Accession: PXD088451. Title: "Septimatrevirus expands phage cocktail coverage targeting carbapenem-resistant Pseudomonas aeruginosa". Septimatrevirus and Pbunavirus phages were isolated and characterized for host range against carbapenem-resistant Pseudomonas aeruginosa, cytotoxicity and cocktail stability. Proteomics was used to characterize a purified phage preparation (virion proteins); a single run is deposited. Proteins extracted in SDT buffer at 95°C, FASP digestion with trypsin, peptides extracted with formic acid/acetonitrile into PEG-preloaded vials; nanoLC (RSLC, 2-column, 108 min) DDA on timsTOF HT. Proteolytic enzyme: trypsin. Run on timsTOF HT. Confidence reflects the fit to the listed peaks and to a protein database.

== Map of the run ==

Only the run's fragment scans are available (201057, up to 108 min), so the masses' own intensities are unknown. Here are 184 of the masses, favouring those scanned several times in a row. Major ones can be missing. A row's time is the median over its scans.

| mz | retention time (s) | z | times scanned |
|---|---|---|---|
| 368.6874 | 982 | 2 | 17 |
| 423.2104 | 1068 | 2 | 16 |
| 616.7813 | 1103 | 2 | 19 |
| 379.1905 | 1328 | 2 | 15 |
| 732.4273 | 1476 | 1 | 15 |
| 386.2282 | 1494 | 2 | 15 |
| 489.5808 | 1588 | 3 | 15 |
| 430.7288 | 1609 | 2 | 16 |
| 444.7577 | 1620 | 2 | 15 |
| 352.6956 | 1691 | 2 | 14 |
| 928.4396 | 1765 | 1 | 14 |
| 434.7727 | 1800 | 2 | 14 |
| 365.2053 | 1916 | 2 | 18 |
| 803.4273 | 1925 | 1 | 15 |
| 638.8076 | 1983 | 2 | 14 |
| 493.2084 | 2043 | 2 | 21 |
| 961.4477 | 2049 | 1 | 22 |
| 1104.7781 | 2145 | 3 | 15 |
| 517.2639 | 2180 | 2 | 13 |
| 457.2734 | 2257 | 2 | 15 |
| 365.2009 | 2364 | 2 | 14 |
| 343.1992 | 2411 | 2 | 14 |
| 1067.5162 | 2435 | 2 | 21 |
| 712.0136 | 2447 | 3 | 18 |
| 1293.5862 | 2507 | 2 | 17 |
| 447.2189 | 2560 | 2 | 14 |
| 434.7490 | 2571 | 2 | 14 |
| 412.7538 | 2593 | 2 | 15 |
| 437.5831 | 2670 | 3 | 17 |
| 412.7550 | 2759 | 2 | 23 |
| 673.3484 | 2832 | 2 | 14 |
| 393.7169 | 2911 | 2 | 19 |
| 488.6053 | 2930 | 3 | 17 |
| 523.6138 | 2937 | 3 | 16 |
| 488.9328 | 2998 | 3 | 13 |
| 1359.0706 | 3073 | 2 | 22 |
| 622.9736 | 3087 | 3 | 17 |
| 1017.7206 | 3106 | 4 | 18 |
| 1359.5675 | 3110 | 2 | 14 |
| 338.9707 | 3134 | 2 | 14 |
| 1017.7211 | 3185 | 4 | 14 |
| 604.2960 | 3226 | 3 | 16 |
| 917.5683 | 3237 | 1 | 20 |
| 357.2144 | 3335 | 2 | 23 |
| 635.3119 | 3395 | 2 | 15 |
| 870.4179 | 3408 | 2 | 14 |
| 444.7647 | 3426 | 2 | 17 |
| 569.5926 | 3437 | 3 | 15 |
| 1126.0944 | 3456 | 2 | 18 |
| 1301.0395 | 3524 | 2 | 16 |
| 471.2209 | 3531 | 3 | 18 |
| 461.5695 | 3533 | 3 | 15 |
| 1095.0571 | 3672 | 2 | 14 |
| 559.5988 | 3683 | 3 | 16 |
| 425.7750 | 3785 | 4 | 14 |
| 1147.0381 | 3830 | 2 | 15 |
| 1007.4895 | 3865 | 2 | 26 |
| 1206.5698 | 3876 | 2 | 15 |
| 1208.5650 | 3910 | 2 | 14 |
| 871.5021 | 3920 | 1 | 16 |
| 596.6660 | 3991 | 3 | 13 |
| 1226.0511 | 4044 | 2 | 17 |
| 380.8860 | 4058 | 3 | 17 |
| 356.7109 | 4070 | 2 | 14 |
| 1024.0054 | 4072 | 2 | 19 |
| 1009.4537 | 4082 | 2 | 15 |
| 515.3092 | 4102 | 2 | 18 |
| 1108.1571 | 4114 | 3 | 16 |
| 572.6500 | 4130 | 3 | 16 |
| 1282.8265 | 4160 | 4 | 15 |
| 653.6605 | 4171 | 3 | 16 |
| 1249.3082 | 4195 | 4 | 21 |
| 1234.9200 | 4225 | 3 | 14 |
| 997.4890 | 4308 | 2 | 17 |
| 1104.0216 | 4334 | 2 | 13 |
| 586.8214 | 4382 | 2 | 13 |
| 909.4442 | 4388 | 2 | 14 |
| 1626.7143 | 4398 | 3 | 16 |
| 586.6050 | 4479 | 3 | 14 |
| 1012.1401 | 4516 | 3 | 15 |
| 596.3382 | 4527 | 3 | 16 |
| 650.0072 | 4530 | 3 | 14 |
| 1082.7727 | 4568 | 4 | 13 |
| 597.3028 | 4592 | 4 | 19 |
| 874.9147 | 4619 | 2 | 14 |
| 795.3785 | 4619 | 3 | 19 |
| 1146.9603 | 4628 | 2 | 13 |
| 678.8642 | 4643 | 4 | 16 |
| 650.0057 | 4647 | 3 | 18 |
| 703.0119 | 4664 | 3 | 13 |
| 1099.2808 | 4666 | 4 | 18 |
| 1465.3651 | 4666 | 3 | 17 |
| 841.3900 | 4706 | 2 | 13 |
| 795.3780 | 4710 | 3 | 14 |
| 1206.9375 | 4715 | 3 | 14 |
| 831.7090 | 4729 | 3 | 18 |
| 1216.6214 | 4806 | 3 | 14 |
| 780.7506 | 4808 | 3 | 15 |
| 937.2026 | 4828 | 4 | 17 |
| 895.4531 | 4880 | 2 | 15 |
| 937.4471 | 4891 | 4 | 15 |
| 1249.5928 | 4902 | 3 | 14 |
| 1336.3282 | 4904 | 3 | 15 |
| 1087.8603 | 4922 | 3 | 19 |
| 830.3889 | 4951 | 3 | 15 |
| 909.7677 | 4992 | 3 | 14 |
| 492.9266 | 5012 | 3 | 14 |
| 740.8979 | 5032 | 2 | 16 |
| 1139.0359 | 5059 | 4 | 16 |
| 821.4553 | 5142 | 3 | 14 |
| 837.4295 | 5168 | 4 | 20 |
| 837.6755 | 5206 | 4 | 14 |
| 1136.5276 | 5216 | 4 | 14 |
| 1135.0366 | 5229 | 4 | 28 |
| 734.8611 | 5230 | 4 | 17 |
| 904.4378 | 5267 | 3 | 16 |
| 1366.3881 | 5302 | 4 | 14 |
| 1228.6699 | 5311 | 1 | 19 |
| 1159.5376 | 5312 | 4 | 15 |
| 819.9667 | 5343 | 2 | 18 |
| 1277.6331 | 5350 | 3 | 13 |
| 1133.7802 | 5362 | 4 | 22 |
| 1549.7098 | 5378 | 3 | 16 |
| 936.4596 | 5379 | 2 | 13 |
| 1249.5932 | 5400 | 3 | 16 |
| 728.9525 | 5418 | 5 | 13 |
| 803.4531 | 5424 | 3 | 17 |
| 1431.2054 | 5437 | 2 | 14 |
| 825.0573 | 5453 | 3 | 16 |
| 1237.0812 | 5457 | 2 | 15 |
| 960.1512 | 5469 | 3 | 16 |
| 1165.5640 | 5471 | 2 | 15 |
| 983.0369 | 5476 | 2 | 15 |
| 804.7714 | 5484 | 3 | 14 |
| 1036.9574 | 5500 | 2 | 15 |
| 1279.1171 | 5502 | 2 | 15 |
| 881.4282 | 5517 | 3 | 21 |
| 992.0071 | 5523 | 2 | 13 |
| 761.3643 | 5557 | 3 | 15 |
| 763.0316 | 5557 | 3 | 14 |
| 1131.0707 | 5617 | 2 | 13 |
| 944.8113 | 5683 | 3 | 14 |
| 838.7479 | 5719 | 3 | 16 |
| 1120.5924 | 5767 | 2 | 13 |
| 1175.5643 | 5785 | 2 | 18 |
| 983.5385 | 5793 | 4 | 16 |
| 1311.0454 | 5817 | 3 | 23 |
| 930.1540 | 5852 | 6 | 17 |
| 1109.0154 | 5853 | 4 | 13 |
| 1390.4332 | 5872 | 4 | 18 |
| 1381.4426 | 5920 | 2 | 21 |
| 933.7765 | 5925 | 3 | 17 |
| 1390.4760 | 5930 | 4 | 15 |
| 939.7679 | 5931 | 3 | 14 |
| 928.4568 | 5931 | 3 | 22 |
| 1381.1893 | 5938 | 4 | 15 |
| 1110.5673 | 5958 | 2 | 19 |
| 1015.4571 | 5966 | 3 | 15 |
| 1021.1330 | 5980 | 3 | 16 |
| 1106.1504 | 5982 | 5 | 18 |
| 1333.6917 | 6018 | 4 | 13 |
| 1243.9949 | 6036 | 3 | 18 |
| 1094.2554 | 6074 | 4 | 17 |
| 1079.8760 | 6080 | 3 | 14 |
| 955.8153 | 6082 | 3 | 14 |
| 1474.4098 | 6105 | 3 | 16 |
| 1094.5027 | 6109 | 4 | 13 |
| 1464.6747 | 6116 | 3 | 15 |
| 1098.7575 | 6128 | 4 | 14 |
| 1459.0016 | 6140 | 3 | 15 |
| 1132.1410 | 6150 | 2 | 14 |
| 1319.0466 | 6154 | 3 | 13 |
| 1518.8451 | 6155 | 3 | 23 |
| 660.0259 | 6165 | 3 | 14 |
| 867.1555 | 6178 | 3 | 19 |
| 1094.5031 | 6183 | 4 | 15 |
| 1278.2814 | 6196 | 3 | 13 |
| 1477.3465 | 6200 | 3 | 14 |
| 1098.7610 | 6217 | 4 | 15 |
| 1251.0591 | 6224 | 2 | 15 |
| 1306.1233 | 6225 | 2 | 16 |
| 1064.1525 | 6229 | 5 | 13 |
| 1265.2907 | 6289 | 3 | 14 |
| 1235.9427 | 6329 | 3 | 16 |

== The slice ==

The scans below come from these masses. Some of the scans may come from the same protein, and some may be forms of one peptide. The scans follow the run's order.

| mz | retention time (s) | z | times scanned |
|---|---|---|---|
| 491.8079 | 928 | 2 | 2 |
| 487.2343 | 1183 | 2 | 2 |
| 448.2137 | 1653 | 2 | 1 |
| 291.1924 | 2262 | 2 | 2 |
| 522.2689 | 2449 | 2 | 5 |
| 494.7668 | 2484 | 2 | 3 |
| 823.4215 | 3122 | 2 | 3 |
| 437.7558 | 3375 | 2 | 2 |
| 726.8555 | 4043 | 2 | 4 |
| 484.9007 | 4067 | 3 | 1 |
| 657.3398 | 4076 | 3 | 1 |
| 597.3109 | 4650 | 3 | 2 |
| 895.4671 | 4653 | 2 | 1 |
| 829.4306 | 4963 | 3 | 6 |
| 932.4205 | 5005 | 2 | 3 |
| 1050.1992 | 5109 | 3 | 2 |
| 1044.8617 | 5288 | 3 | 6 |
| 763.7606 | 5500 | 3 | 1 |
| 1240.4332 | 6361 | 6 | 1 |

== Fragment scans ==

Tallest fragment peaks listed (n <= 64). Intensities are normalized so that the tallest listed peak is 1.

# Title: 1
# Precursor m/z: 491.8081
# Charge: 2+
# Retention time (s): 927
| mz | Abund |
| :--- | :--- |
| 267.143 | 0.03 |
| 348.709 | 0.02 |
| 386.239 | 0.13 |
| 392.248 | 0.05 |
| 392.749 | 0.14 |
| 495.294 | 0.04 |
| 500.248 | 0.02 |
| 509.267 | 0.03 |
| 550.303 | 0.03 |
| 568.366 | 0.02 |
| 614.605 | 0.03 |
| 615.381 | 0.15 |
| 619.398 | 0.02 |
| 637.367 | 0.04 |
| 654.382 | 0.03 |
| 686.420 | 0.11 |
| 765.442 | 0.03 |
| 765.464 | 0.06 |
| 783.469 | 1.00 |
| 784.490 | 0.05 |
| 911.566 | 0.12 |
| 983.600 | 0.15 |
Possible sequences:
#1 AKPATKPAAK (0.99)
Peak annotations:
y4+	386.24
internal PATKP	495.29
y6+	615.38
y7+	686.42
b8+	765.46
y8+	783.47
y9+	911.57

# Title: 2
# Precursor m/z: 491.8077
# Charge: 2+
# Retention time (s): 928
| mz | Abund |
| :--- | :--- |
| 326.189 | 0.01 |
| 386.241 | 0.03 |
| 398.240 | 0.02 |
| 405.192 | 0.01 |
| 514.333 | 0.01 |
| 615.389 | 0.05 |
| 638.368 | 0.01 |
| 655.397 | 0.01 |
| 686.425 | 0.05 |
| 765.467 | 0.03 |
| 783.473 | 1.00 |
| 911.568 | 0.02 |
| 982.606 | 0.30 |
Same precursor as scan 1 and at about the same time. Shared peaks include that scan's b8+, y4+, y6+, y7+, y8+ and y9+.
Possible sequences:
#1 AKPATKPAAK (0.99)
Peak annotations:
y4+	386.24
internal KPAT	398.24
y5+	514.33
y6+	615.39
y7+	686.43
b8+	765.47
y8+	783.47
y9+	911.57
parent+	982.61

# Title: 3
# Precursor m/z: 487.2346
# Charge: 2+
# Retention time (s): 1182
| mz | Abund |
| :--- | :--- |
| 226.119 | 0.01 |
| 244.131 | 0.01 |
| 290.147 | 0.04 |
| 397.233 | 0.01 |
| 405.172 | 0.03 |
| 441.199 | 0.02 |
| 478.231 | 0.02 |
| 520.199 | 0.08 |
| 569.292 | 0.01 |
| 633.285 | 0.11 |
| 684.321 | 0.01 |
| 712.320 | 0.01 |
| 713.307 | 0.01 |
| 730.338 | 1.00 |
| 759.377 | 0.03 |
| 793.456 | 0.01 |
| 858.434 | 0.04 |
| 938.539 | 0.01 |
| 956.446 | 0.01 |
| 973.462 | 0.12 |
Possible sequences:
#1 DKPIDDDR (0.99)
Peak annotations:
b2-H2O+	226.12
b2+	244.13
y2+	290.15
y3+	405.17
internal PIDD	441.20
parent-H2O++	478.23
y4+	520.20
b5+	569.29
y5+	633.29
b6+	684.32
y6-H2O+	712.32
y6-NH3+	713.31
y6+	730.34
y7+	858.43
parent+	973.46

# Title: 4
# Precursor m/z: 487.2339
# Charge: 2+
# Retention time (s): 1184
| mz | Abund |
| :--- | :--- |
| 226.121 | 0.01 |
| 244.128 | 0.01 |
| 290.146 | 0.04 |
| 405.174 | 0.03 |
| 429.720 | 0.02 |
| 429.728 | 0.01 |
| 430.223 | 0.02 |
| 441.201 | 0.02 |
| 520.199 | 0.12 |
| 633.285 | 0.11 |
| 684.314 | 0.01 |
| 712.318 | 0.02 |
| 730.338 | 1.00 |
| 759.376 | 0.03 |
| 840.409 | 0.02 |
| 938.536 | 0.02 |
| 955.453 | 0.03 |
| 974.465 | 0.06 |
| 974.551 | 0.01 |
The same precursor as scan 3 and at about the same time. Shared peaks include that scan's b2+, b6+, y2+, y3+, y4+, y5+ and y6+.
Possible sequences:
#1 DKPIDDDR (0.99)
Peak annotations:
b2-H2O+	226.12
b2+	244.13
y2+	290.15
y3+	405.17
y7++	429.72
y7++ isotope	430.22
internal PIDD	441.20
y4+	520.20
y5+	633.29
b6+	684.31
y6-H2O+	712.32
y6+	730.34

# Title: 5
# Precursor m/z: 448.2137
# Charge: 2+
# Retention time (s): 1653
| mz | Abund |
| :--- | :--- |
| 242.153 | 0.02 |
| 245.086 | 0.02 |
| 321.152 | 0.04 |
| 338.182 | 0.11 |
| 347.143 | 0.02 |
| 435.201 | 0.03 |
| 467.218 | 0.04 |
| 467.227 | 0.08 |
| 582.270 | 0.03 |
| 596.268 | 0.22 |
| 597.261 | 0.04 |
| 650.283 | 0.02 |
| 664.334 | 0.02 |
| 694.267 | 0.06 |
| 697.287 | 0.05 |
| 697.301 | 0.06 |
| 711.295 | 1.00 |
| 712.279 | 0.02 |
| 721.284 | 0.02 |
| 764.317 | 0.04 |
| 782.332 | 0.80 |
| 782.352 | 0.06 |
Possible sequences:
#1 LADEEYR (0.99)
Peak annotations:
y2+	338.18
y5-H2O++	347.14
y3+	467.23
y4+	596.27
y5-NH3+	694.27
y5+	711.30
y6-H2O+	764.32
y6+	782.33

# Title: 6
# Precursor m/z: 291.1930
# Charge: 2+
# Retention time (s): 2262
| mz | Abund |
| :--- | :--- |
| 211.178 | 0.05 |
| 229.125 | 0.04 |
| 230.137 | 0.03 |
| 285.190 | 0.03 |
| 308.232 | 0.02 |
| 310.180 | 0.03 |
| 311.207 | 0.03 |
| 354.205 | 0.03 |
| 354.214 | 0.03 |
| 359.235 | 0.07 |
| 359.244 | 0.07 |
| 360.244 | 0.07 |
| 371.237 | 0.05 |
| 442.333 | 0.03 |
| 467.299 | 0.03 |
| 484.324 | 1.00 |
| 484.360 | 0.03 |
Possible sequences: no peptide assigned

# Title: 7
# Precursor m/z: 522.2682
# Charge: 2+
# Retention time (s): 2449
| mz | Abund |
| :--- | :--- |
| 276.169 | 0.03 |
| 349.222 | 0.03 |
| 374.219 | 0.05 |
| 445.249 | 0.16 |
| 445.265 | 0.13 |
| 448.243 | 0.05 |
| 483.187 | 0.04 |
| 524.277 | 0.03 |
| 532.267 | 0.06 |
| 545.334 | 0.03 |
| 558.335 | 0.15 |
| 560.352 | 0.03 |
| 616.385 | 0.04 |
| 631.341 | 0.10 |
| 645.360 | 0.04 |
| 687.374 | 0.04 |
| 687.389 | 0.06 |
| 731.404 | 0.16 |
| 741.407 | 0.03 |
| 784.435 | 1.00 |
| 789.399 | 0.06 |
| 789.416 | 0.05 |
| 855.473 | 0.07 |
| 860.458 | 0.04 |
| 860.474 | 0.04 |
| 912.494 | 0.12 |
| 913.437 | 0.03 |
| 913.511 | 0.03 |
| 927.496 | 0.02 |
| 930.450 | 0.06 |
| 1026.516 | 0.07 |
Possible sequences:
#1 MGAPEIAAQR (0.99)
Peak annotations:
y3+	374.22
y4+	445.25
y9-NH3++	448.24
y5+	558.34
y6+	687.37
y7+	784.44
y8+	855.47
y9+	912.49

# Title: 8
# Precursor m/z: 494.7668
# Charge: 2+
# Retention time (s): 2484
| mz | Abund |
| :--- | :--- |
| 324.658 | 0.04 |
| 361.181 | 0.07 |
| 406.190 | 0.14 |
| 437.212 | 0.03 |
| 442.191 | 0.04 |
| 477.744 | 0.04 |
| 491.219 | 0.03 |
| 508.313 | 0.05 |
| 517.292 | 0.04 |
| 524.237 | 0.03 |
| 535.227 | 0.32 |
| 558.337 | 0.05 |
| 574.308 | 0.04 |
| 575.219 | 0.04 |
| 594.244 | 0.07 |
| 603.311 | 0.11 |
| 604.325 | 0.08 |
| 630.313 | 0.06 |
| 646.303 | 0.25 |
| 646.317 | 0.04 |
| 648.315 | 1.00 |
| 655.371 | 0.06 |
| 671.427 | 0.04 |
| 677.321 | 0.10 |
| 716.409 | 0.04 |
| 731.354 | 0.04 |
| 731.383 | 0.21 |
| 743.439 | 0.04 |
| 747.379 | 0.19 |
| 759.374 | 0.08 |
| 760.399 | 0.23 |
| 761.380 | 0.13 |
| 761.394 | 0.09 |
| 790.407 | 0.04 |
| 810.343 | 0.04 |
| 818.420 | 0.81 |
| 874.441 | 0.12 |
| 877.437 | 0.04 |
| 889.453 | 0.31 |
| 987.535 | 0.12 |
Possible sequences:
#1 VAAVLEAC(cam)R (0.99)
Peak annotations:
y5++	324.66
y3+	406.19
y4+	535.23
y5-H2O+	630.31
y5+	648.32
y6+	747.38
y7+	818.42
y8+	889.45

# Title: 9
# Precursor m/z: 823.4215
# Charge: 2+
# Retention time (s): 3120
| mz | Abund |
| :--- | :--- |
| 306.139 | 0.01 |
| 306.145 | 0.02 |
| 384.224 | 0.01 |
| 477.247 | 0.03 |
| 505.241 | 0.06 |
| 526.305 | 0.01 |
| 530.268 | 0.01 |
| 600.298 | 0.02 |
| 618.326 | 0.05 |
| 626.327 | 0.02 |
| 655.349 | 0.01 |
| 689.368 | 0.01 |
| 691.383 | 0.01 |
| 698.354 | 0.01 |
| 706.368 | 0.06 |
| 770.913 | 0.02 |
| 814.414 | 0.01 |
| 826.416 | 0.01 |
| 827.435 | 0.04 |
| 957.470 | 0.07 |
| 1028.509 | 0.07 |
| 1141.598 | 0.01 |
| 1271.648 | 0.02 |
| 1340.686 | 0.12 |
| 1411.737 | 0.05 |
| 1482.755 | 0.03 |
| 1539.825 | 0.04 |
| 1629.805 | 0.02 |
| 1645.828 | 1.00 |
Possible sequences:
#1 YAAAQIAMTAESYKK (0.99)
Peak annotations:
b3+	306.15
internal AAQI	384.22
a5+	477.25
b5+	505.24
b6+	618.33
y11-H2O++	626.33
b7+	689.37
y13++	706.37
parent-H2O++	814.41
y8+	957.47
y9+	1028.51
y10+	1141.60
y12+	1340.69
y13+	1411.74
y14+	1482.76
parent+	1645.83

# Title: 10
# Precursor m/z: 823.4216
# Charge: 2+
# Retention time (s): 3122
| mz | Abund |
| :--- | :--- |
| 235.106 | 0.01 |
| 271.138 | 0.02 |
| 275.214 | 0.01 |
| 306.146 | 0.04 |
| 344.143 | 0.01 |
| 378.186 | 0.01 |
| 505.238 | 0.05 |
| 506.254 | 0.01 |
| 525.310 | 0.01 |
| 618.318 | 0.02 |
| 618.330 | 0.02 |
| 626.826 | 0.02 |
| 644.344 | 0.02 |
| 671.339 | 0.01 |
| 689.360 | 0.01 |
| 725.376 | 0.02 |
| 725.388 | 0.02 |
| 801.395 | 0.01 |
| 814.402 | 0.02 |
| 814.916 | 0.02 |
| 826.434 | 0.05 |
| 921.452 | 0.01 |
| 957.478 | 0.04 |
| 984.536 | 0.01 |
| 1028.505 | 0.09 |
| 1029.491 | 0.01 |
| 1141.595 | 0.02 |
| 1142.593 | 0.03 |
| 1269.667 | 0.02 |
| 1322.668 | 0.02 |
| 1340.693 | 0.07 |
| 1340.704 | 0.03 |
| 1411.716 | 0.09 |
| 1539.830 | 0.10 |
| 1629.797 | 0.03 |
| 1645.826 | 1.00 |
The same precursor as scan 9 and at about the same time. The peaks in common include scan 9's b5+, b6+, b7+, y8+, y9+, y10+, y12+ and y13+.
Possible sequences:
#1 YAAAQIAMTAESYKK (0.99)
Peak annotations:
b2+	235.11
b3+	306.15
b5+	505.24
y9-NH3++	506.25
y4+	525.31
b6+	618.33
y11-NH3++	626.83
b7-H2O+	671.34
b7+	689.36
y6+	725.39
parent-H2O++	814.40
parent-NH3++	814.92
y7+	826.43
b9+	921.45
y8+	957.48
y9+	1028.51
y10+	1141.60
y10+ isotope	1142.59
y11+	1269.67
y12-H2O+	1322.67
y12+	1340.69
y13+	1411.72
parent+	1645.83

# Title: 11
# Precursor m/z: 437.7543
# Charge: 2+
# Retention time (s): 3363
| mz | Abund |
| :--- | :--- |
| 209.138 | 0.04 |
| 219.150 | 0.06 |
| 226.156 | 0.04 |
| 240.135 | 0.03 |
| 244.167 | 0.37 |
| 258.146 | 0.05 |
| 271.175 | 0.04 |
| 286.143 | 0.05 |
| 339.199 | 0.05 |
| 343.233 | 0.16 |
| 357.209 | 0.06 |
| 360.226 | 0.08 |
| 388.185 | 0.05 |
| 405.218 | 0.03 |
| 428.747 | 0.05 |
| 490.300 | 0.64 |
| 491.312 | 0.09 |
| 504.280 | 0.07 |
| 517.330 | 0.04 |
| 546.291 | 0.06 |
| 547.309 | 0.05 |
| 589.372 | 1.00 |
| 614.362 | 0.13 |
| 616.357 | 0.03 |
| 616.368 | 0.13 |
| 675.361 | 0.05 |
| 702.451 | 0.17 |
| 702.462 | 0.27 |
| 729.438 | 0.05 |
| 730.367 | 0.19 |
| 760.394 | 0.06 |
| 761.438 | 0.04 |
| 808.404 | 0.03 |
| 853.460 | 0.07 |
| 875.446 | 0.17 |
Possible sequences:
#1 GDIVFVPK (0.99)
Peak annotations:
y2-H2O+	226.16
y2+	244.17
a3+	258.15
b3+	286.14
y3+	343.23
internal IVF	360.23
parent-H2O++	428.75
y4+	490.30
y5+	589.37
y6+	702.45

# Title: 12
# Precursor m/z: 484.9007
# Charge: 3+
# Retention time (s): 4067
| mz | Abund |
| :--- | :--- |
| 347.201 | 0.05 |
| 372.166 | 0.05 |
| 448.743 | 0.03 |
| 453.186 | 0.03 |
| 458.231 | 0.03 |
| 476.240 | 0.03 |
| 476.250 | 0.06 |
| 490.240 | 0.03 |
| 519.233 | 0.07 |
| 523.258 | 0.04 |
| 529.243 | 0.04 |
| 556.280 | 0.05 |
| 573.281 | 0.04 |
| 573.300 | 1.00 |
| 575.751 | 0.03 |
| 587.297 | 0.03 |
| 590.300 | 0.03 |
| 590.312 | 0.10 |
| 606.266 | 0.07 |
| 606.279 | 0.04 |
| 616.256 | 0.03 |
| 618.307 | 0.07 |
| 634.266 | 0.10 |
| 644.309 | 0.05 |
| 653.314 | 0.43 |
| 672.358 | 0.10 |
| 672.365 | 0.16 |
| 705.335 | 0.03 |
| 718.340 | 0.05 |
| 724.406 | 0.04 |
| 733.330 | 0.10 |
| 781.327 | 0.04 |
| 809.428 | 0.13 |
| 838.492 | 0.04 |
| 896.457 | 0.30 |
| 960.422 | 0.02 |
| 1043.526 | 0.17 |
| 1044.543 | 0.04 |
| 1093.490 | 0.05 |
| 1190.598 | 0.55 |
Possible sequences:
#1 FDFFSHVPEATR (0.99)
Peak annotations:
y3+	347.20
internal FSH	372.17
y4-H2O+	458.23
y4+	476.25
internal FFSH	519.23
y5-NH3+	556.28
y5+	573.30
y10-NH3++	587.30
y11-H2O++	644.31
y11++	653.31
y6+	672.37
b6+	781.33
y7+	809.43
y8+	896.46
y9+	1043.53
y10+	1190.60

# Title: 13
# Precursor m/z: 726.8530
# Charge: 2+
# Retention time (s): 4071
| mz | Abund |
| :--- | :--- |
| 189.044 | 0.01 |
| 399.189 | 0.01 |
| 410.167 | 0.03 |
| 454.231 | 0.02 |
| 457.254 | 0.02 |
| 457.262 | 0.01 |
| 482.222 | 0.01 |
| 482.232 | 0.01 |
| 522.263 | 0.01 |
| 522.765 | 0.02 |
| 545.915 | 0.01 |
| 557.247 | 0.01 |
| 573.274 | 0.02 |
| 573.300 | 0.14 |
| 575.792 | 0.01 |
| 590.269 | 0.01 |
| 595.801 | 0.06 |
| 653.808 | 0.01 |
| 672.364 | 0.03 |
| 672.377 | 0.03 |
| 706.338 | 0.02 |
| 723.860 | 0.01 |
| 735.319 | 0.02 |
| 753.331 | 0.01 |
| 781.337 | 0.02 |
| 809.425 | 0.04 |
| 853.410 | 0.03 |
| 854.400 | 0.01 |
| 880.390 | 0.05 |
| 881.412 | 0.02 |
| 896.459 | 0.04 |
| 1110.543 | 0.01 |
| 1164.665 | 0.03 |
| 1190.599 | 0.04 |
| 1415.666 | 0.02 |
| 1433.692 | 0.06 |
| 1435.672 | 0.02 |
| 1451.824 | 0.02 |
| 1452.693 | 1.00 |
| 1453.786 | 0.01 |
The same neutral mass as scan 12, at another charge and at about the same time. Recurring here: that scan's b6+, y5+, y6+, y7+, y8+ and y10+.
Possible sequences:
#1 FDFFSHVPEATR (0.99)
Peak annotations:
internal PEAT	399.19
b3+	410.17
y9++	522.26
b4+	557.25
y5+	573.30
y10++	595.80
y6+	672.36
a6+	753.33
b6+	781.34
y7+	809.43
b7+	880.39
y8+	896.46
y10+	1190.60
parent+	1452.69

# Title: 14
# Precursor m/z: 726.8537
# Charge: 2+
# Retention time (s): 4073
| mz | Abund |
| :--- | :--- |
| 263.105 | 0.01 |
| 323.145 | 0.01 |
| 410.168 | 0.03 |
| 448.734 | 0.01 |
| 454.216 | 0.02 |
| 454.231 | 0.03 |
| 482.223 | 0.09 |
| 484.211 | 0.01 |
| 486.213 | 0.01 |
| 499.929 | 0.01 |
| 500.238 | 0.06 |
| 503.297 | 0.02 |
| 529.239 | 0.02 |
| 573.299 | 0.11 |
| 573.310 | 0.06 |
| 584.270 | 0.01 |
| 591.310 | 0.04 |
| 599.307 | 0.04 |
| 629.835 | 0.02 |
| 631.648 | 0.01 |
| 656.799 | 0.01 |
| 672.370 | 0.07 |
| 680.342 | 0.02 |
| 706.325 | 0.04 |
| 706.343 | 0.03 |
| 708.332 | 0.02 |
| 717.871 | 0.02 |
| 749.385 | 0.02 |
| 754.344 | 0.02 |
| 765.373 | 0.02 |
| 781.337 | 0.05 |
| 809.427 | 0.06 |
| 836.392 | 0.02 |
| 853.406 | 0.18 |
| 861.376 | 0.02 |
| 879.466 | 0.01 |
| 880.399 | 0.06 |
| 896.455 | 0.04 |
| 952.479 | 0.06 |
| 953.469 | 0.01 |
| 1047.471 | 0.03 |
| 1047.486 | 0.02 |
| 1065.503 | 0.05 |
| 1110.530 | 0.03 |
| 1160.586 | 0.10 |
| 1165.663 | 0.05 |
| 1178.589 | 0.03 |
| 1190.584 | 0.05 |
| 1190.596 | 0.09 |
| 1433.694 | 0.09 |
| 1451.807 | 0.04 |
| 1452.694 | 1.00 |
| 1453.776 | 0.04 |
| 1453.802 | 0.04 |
Same precursor as scan 13 and at about the same time. Shared peaks include scan 13's b3+, b6+, b7+, y5+, y6+, y7+, y8+ and y10+.
Possible sequences:
#1 FDFFSHVPEATR (0.99)
Peak annotations:
b2+	263.11
b3+	410.17
y8++	448.73
y5+	573.30
y6+	672.37
b6+	781.34
y7+	809.43
b7+	880.40
y8+	896.46
y10+	1190.60
parent+	1452.69

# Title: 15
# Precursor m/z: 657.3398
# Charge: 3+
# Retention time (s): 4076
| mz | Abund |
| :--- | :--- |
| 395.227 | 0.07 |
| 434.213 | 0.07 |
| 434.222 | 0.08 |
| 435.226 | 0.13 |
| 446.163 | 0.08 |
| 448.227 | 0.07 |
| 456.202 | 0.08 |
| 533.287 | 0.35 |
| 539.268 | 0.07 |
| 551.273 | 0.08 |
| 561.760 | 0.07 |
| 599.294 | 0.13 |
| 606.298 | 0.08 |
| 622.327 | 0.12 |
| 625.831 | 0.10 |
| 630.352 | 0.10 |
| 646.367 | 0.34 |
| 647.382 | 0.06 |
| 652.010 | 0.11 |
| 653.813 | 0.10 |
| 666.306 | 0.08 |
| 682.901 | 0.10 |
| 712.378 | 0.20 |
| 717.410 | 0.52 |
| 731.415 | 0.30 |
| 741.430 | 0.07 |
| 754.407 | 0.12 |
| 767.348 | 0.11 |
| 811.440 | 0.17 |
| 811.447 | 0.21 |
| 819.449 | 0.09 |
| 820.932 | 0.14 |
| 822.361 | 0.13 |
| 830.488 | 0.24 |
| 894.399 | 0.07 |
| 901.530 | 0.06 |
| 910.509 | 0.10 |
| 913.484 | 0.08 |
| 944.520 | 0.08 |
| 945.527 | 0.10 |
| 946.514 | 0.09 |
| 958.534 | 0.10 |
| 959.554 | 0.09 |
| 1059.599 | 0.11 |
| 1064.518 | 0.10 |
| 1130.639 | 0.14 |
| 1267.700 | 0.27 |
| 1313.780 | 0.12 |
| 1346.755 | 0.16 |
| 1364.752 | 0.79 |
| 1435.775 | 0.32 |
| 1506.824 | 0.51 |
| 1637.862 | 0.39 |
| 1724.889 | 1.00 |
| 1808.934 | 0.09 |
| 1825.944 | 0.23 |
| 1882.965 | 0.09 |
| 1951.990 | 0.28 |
Possible sequences:
#1 SGTSMAAPHATGALALVMQR (0.99)
Peak annotations:
y3+	434.22
b5-H2O+	446.16
b10++	456.20
y4+	533.29
b13-H2O++	561.76
y12-NH3++	625.83
y5+	646.37
b15-H2O++	653.81
y6+	717.41
y16++	819.45
b9-H2O+	822.36
y7+	830.49
y8+	901.53
y18++	913.48
y10+	1059.60
y11+	1130.64
y12+	1267.70
y13-H2O+	1346.76
y13+	1364.75
y14+	1435.78
y15+	1506.82
y16+	1637.86
y17+	1724.89
y18-NH3+	1808.93
y18+	1825.94
y19+	1882.97

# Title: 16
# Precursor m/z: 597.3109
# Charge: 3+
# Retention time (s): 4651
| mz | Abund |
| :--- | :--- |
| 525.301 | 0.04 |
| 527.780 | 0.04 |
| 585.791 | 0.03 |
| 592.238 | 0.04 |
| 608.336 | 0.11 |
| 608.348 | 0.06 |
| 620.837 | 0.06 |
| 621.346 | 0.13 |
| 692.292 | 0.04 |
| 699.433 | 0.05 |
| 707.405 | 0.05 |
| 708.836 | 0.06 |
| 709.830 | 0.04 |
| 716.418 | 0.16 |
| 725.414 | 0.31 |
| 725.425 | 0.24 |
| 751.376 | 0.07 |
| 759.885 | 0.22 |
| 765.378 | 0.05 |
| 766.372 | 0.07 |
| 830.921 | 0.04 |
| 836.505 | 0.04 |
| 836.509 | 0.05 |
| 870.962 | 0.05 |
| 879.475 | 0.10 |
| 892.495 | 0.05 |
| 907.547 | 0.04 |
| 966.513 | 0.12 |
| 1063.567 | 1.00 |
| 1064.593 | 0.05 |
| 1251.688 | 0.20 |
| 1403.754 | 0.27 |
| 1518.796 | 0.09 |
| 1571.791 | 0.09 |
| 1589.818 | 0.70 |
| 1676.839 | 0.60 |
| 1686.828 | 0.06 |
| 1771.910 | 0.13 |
Possible sequences:
#1 LSADYGEFAHNLLLAR (0.90)
Peak annotations:
y11++	620.84
y13-NH3++	751.38
y13++	759.89
y7+	836.51
y8+	907.55
y12+	1403.75
y13+	1518.80
y14-H2O+	1571.79
y14+	1589.82
y15+	1676.84

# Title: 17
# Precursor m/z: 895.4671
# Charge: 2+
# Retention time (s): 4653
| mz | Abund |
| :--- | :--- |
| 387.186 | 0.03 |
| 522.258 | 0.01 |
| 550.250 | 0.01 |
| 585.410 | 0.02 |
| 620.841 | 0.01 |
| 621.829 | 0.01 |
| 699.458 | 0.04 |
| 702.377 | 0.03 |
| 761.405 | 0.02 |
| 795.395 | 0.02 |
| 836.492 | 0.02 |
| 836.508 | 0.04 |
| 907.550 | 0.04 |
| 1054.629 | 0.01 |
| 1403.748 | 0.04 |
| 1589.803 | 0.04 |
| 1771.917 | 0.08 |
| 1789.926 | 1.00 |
Same neutral mass as scan 16, in a different charge state and at about the same time. The peaks in common include scan 16's y7+, y8+, y11++, y12+ and y14+.
Possible sequences:
#1 LSADYGEFAHNLLLAR (0.99)
Peak annotations:
b4+	387.19
a5+	522.26
b5+	550.25
y5+	585.41
y11++	620.84
y6+	699.46
y12++	702.38
y14++	795.40
y7+	836.51
y8+	907.55
y9+	1054.63
y12+	1403.75
y14+	1589.80
parent+	1789.93

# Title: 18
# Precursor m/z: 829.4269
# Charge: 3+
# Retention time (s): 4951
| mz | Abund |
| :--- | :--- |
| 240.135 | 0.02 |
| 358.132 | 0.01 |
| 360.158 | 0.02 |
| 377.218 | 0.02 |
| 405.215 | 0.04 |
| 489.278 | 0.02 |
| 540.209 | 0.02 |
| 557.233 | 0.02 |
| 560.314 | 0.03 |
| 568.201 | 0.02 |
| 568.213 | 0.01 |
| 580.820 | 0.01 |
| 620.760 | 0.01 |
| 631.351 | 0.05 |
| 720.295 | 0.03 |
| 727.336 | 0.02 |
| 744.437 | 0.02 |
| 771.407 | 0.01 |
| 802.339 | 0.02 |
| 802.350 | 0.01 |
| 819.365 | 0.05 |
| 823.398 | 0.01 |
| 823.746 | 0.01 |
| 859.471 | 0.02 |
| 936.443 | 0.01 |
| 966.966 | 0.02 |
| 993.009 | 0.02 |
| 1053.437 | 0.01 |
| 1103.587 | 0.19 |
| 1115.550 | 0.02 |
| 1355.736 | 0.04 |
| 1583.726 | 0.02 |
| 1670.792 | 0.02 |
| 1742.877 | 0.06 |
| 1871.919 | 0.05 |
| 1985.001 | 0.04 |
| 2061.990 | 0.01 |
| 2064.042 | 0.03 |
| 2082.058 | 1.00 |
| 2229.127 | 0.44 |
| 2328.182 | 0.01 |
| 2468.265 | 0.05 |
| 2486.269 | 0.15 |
Possible sequences:
#1 GTVFPLESNGEPVHDFASLGLTAK (0.90)
Peak annotations:
b3-H2O+	240.14
a4+	377.22
b4+	405.22
y15++	771.41
parent-NH3+++	823.75
y19++	993.01
y13+	1355.74
y17+	1742.88
y18+	1871.92
y19+	1985.00
y20-H2O+	2064.04
y20+	2082.06
y21+	2229.13
y22+	2328.18
parent+	2486.27

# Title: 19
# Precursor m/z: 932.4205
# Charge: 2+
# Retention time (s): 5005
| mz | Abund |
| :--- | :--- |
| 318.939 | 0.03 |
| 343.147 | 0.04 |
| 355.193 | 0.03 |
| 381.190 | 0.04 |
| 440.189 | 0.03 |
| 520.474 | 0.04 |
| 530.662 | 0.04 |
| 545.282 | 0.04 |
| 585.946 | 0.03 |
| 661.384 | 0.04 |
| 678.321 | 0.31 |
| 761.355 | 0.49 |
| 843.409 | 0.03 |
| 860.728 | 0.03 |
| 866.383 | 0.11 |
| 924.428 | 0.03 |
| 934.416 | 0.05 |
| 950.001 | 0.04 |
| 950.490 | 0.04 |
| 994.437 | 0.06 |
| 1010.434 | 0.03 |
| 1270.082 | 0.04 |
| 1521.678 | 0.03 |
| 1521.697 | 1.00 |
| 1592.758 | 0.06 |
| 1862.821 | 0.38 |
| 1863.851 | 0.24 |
Possible sequences: not identified

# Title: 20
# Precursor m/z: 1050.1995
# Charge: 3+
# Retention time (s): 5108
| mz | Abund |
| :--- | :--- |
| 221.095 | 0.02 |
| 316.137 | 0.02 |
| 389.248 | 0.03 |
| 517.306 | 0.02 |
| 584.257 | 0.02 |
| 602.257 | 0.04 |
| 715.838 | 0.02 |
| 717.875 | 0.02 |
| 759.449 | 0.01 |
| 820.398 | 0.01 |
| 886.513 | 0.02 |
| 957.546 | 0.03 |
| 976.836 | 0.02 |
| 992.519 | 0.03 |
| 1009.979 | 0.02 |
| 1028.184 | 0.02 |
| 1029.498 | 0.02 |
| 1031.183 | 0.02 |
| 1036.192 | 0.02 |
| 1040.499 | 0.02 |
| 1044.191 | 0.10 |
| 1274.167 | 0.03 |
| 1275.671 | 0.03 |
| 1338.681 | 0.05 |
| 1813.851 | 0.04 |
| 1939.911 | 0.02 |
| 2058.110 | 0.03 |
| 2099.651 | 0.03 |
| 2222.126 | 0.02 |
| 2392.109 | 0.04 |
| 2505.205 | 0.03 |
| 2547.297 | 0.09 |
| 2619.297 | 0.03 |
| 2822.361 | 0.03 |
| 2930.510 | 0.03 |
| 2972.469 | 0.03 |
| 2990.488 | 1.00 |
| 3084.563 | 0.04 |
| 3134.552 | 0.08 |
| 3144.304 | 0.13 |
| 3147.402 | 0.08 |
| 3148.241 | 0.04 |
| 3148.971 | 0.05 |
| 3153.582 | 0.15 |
Possible sequences:
#1 GTPAM(ox)GAPDLTHPGAFIYGSSFAQLQQTIR (0.90)
Peak annotations:
y3+	389.25
y4+	517.31
b7-H2O+	584.26
b7+	602.26
y7+	886.51
y8+	957.55
y18++	992.52
y29+++	1031.18
parent-H2O+++	1044.19
y23++	1274.17
b18+	1813.85
b20-H2O+	1939.91
y20+	2222.13
y23+	2547.30
y26+	2822.36
y28-H2O+	2972.47
y28+	2990.49

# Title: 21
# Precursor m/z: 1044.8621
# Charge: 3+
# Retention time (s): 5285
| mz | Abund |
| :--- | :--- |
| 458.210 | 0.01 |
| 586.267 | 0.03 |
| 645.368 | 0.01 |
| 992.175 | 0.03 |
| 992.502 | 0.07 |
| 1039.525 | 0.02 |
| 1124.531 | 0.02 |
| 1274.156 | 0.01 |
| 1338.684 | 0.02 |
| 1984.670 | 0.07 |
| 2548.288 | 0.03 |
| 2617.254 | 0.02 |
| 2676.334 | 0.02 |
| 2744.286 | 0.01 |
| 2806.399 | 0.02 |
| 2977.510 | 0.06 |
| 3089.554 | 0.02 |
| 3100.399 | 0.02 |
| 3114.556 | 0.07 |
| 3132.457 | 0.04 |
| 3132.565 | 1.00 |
Against scan 20, this peptide measures about 16.01 Da lighter. Recurring here: scan 20's y18++ and y23++. Shifted by that mass: that scan's y26+ to 2806.40.
Possible sequences:
#1 GTPAMGAPDLTHPGAFIYGSSFAQLQQTIR (0.60)
#2 anything else (0.40)
Peak annotations:
b5+	458.21
b7+	586.27
y5+	645.37
y18++	992.50
y23++	1274.16
b27+	2744.29
y26+	2806.40
parent+	3132.57

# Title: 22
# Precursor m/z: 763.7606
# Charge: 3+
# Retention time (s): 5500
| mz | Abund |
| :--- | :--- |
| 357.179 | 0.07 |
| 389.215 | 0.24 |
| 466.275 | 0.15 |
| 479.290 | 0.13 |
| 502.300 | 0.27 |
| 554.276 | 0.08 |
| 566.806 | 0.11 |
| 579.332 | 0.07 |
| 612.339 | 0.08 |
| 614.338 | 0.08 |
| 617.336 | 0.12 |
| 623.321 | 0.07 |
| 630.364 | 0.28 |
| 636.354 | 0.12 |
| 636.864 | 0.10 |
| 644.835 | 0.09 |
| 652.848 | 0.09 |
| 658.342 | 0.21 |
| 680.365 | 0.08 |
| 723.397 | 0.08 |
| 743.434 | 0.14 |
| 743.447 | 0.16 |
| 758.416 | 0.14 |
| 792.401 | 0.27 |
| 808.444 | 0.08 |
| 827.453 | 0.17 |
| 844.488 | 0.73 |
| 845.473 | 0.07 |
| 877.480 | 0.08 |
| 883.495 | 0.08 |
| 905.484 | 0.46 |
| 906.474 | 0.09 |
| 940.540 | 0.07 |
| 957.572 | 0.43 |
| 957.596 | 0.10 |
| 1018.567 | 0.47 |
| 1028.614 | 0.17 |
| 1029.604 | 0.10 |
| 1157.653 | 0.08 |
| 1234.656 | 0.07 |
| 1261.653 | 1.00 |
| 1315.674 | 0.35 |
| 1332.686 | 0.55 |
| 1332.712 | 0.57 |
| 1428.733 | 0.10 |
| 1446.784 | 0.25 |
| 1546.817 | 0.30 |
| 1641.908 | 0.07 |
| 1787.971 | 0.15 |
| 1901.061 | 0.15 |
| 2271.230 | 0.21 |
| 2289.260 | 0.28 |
Possible sequences:
#1 LNHELNALLNEAITLQLNQK (0.99)
Peak annotations:
internal ELN	357.18
y3+	389.22
y8++	479.29
y4+	502.30
b10++	566.81
y10++	579.33
y5+	630.36
y11++	636.35
b12-NH3++	658.34
b13++	723.40
y6+	743.45
b7+	792.40
y7-NH3+	827.45
y7+	844.49
b8+	905.48
y8-NH3+	940.54
y8+	957.57
b9+	1018.57
y9+	1028.61
y10+	1157.65
b11+	1261.65
b12-NH3+	1315.67
b12+	1332.69
b13-NH3+	1428.73
b14+	1546.82
b15-H2O+	1641.91
b16+	1787.97
b17+	1901.06
parent+	2289.26

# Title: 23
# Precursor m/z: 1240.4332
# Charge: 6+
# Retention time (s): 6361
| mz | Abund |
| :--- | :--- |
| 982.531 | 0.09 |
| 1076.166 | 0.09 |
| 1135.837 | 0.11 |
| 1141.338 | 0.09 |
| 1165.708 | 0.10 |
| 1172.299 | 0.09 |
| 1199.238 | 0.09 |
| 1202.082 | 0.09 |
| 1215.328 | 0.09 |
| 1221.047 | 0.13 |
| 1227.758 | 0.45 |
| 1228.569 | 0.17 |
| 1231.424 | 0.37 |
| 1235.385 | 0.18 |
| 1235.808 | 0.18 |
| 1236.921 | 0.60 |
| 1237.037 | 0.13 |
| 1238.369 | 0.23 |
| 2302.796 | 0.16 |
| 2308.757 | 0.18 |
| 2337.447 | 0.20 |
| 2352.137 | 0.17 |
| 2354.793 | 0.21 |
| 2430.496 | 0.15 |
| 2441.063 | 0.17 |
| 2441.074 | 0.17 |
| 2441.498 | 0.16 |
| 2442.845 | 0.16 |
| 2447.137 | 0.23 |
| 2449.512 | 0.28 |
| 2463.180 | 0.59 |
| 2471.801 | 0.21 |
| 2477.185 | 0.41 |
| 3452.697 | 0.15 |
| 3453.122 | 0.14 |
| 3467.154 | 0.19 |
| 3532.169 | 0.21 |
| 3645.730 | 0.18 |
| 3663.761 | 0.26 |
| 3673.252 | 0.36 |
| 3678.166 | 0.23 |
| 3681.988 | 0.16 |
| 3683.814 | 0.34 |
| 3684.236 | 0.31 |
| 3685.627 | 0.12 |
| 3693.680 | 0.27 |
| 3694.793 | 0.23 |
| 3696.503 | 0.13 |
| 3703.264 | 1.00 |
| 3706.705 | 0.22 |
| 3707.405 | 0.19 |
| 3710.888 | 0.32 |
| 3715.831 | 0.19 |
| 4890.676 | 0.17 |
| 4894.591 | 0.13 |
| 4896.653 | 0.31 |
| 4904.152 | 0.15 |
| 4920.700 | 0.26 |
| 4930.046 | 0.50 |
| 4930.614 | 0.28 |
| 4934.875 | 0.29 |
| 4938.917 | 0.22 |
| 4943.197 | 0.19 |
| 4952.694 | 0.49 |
Possible sequences: none found

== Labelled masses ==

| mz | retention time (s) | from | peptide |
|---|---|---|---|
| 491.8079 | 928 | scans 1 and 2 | AKPATKPAAK |
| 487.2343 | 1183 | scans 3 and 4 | DKPIDDDR |
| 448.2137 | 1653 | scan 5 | LADEEYR |
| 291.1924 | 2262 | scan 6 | unknown |
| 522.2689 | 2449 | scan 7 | MGAPEIAAQR |
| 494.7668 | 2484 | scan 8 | VAAVLEAC(cam)R |
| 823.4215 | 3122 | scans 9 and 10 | YAAAQIAMTAESYKK |
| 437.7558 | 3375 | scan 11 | GDIVFVPK |
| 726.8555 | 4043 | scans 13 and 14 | FDFFSHVPEATR |
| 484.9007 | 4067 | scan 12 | FDFFSHVPEATR |
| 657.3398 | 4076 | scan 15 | SGTSMAAPHATGALALVMQR |
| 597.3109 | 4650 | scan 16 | LSADYGEFAHNLLLAR |
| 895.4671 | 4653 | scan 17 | LSADYGEFAHNLLLAR |
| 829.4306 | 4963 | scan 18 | GTVFPLESNGEPVHDFASLGLTAK |
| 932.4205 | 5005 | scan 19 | unknown |
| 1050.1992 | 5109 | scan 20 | GTPAM(ox)GAPDLTHPGAFIYGSSFAQLQQTIR |
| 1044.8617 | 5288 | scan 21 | GTPAMGAPDLTHPGAFIYGSSFAQLQQTIR (uncertain) |
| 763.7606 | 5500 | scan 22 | LNHELNALLNEAITLQLNQK |
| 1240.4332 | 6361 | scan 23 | unknown |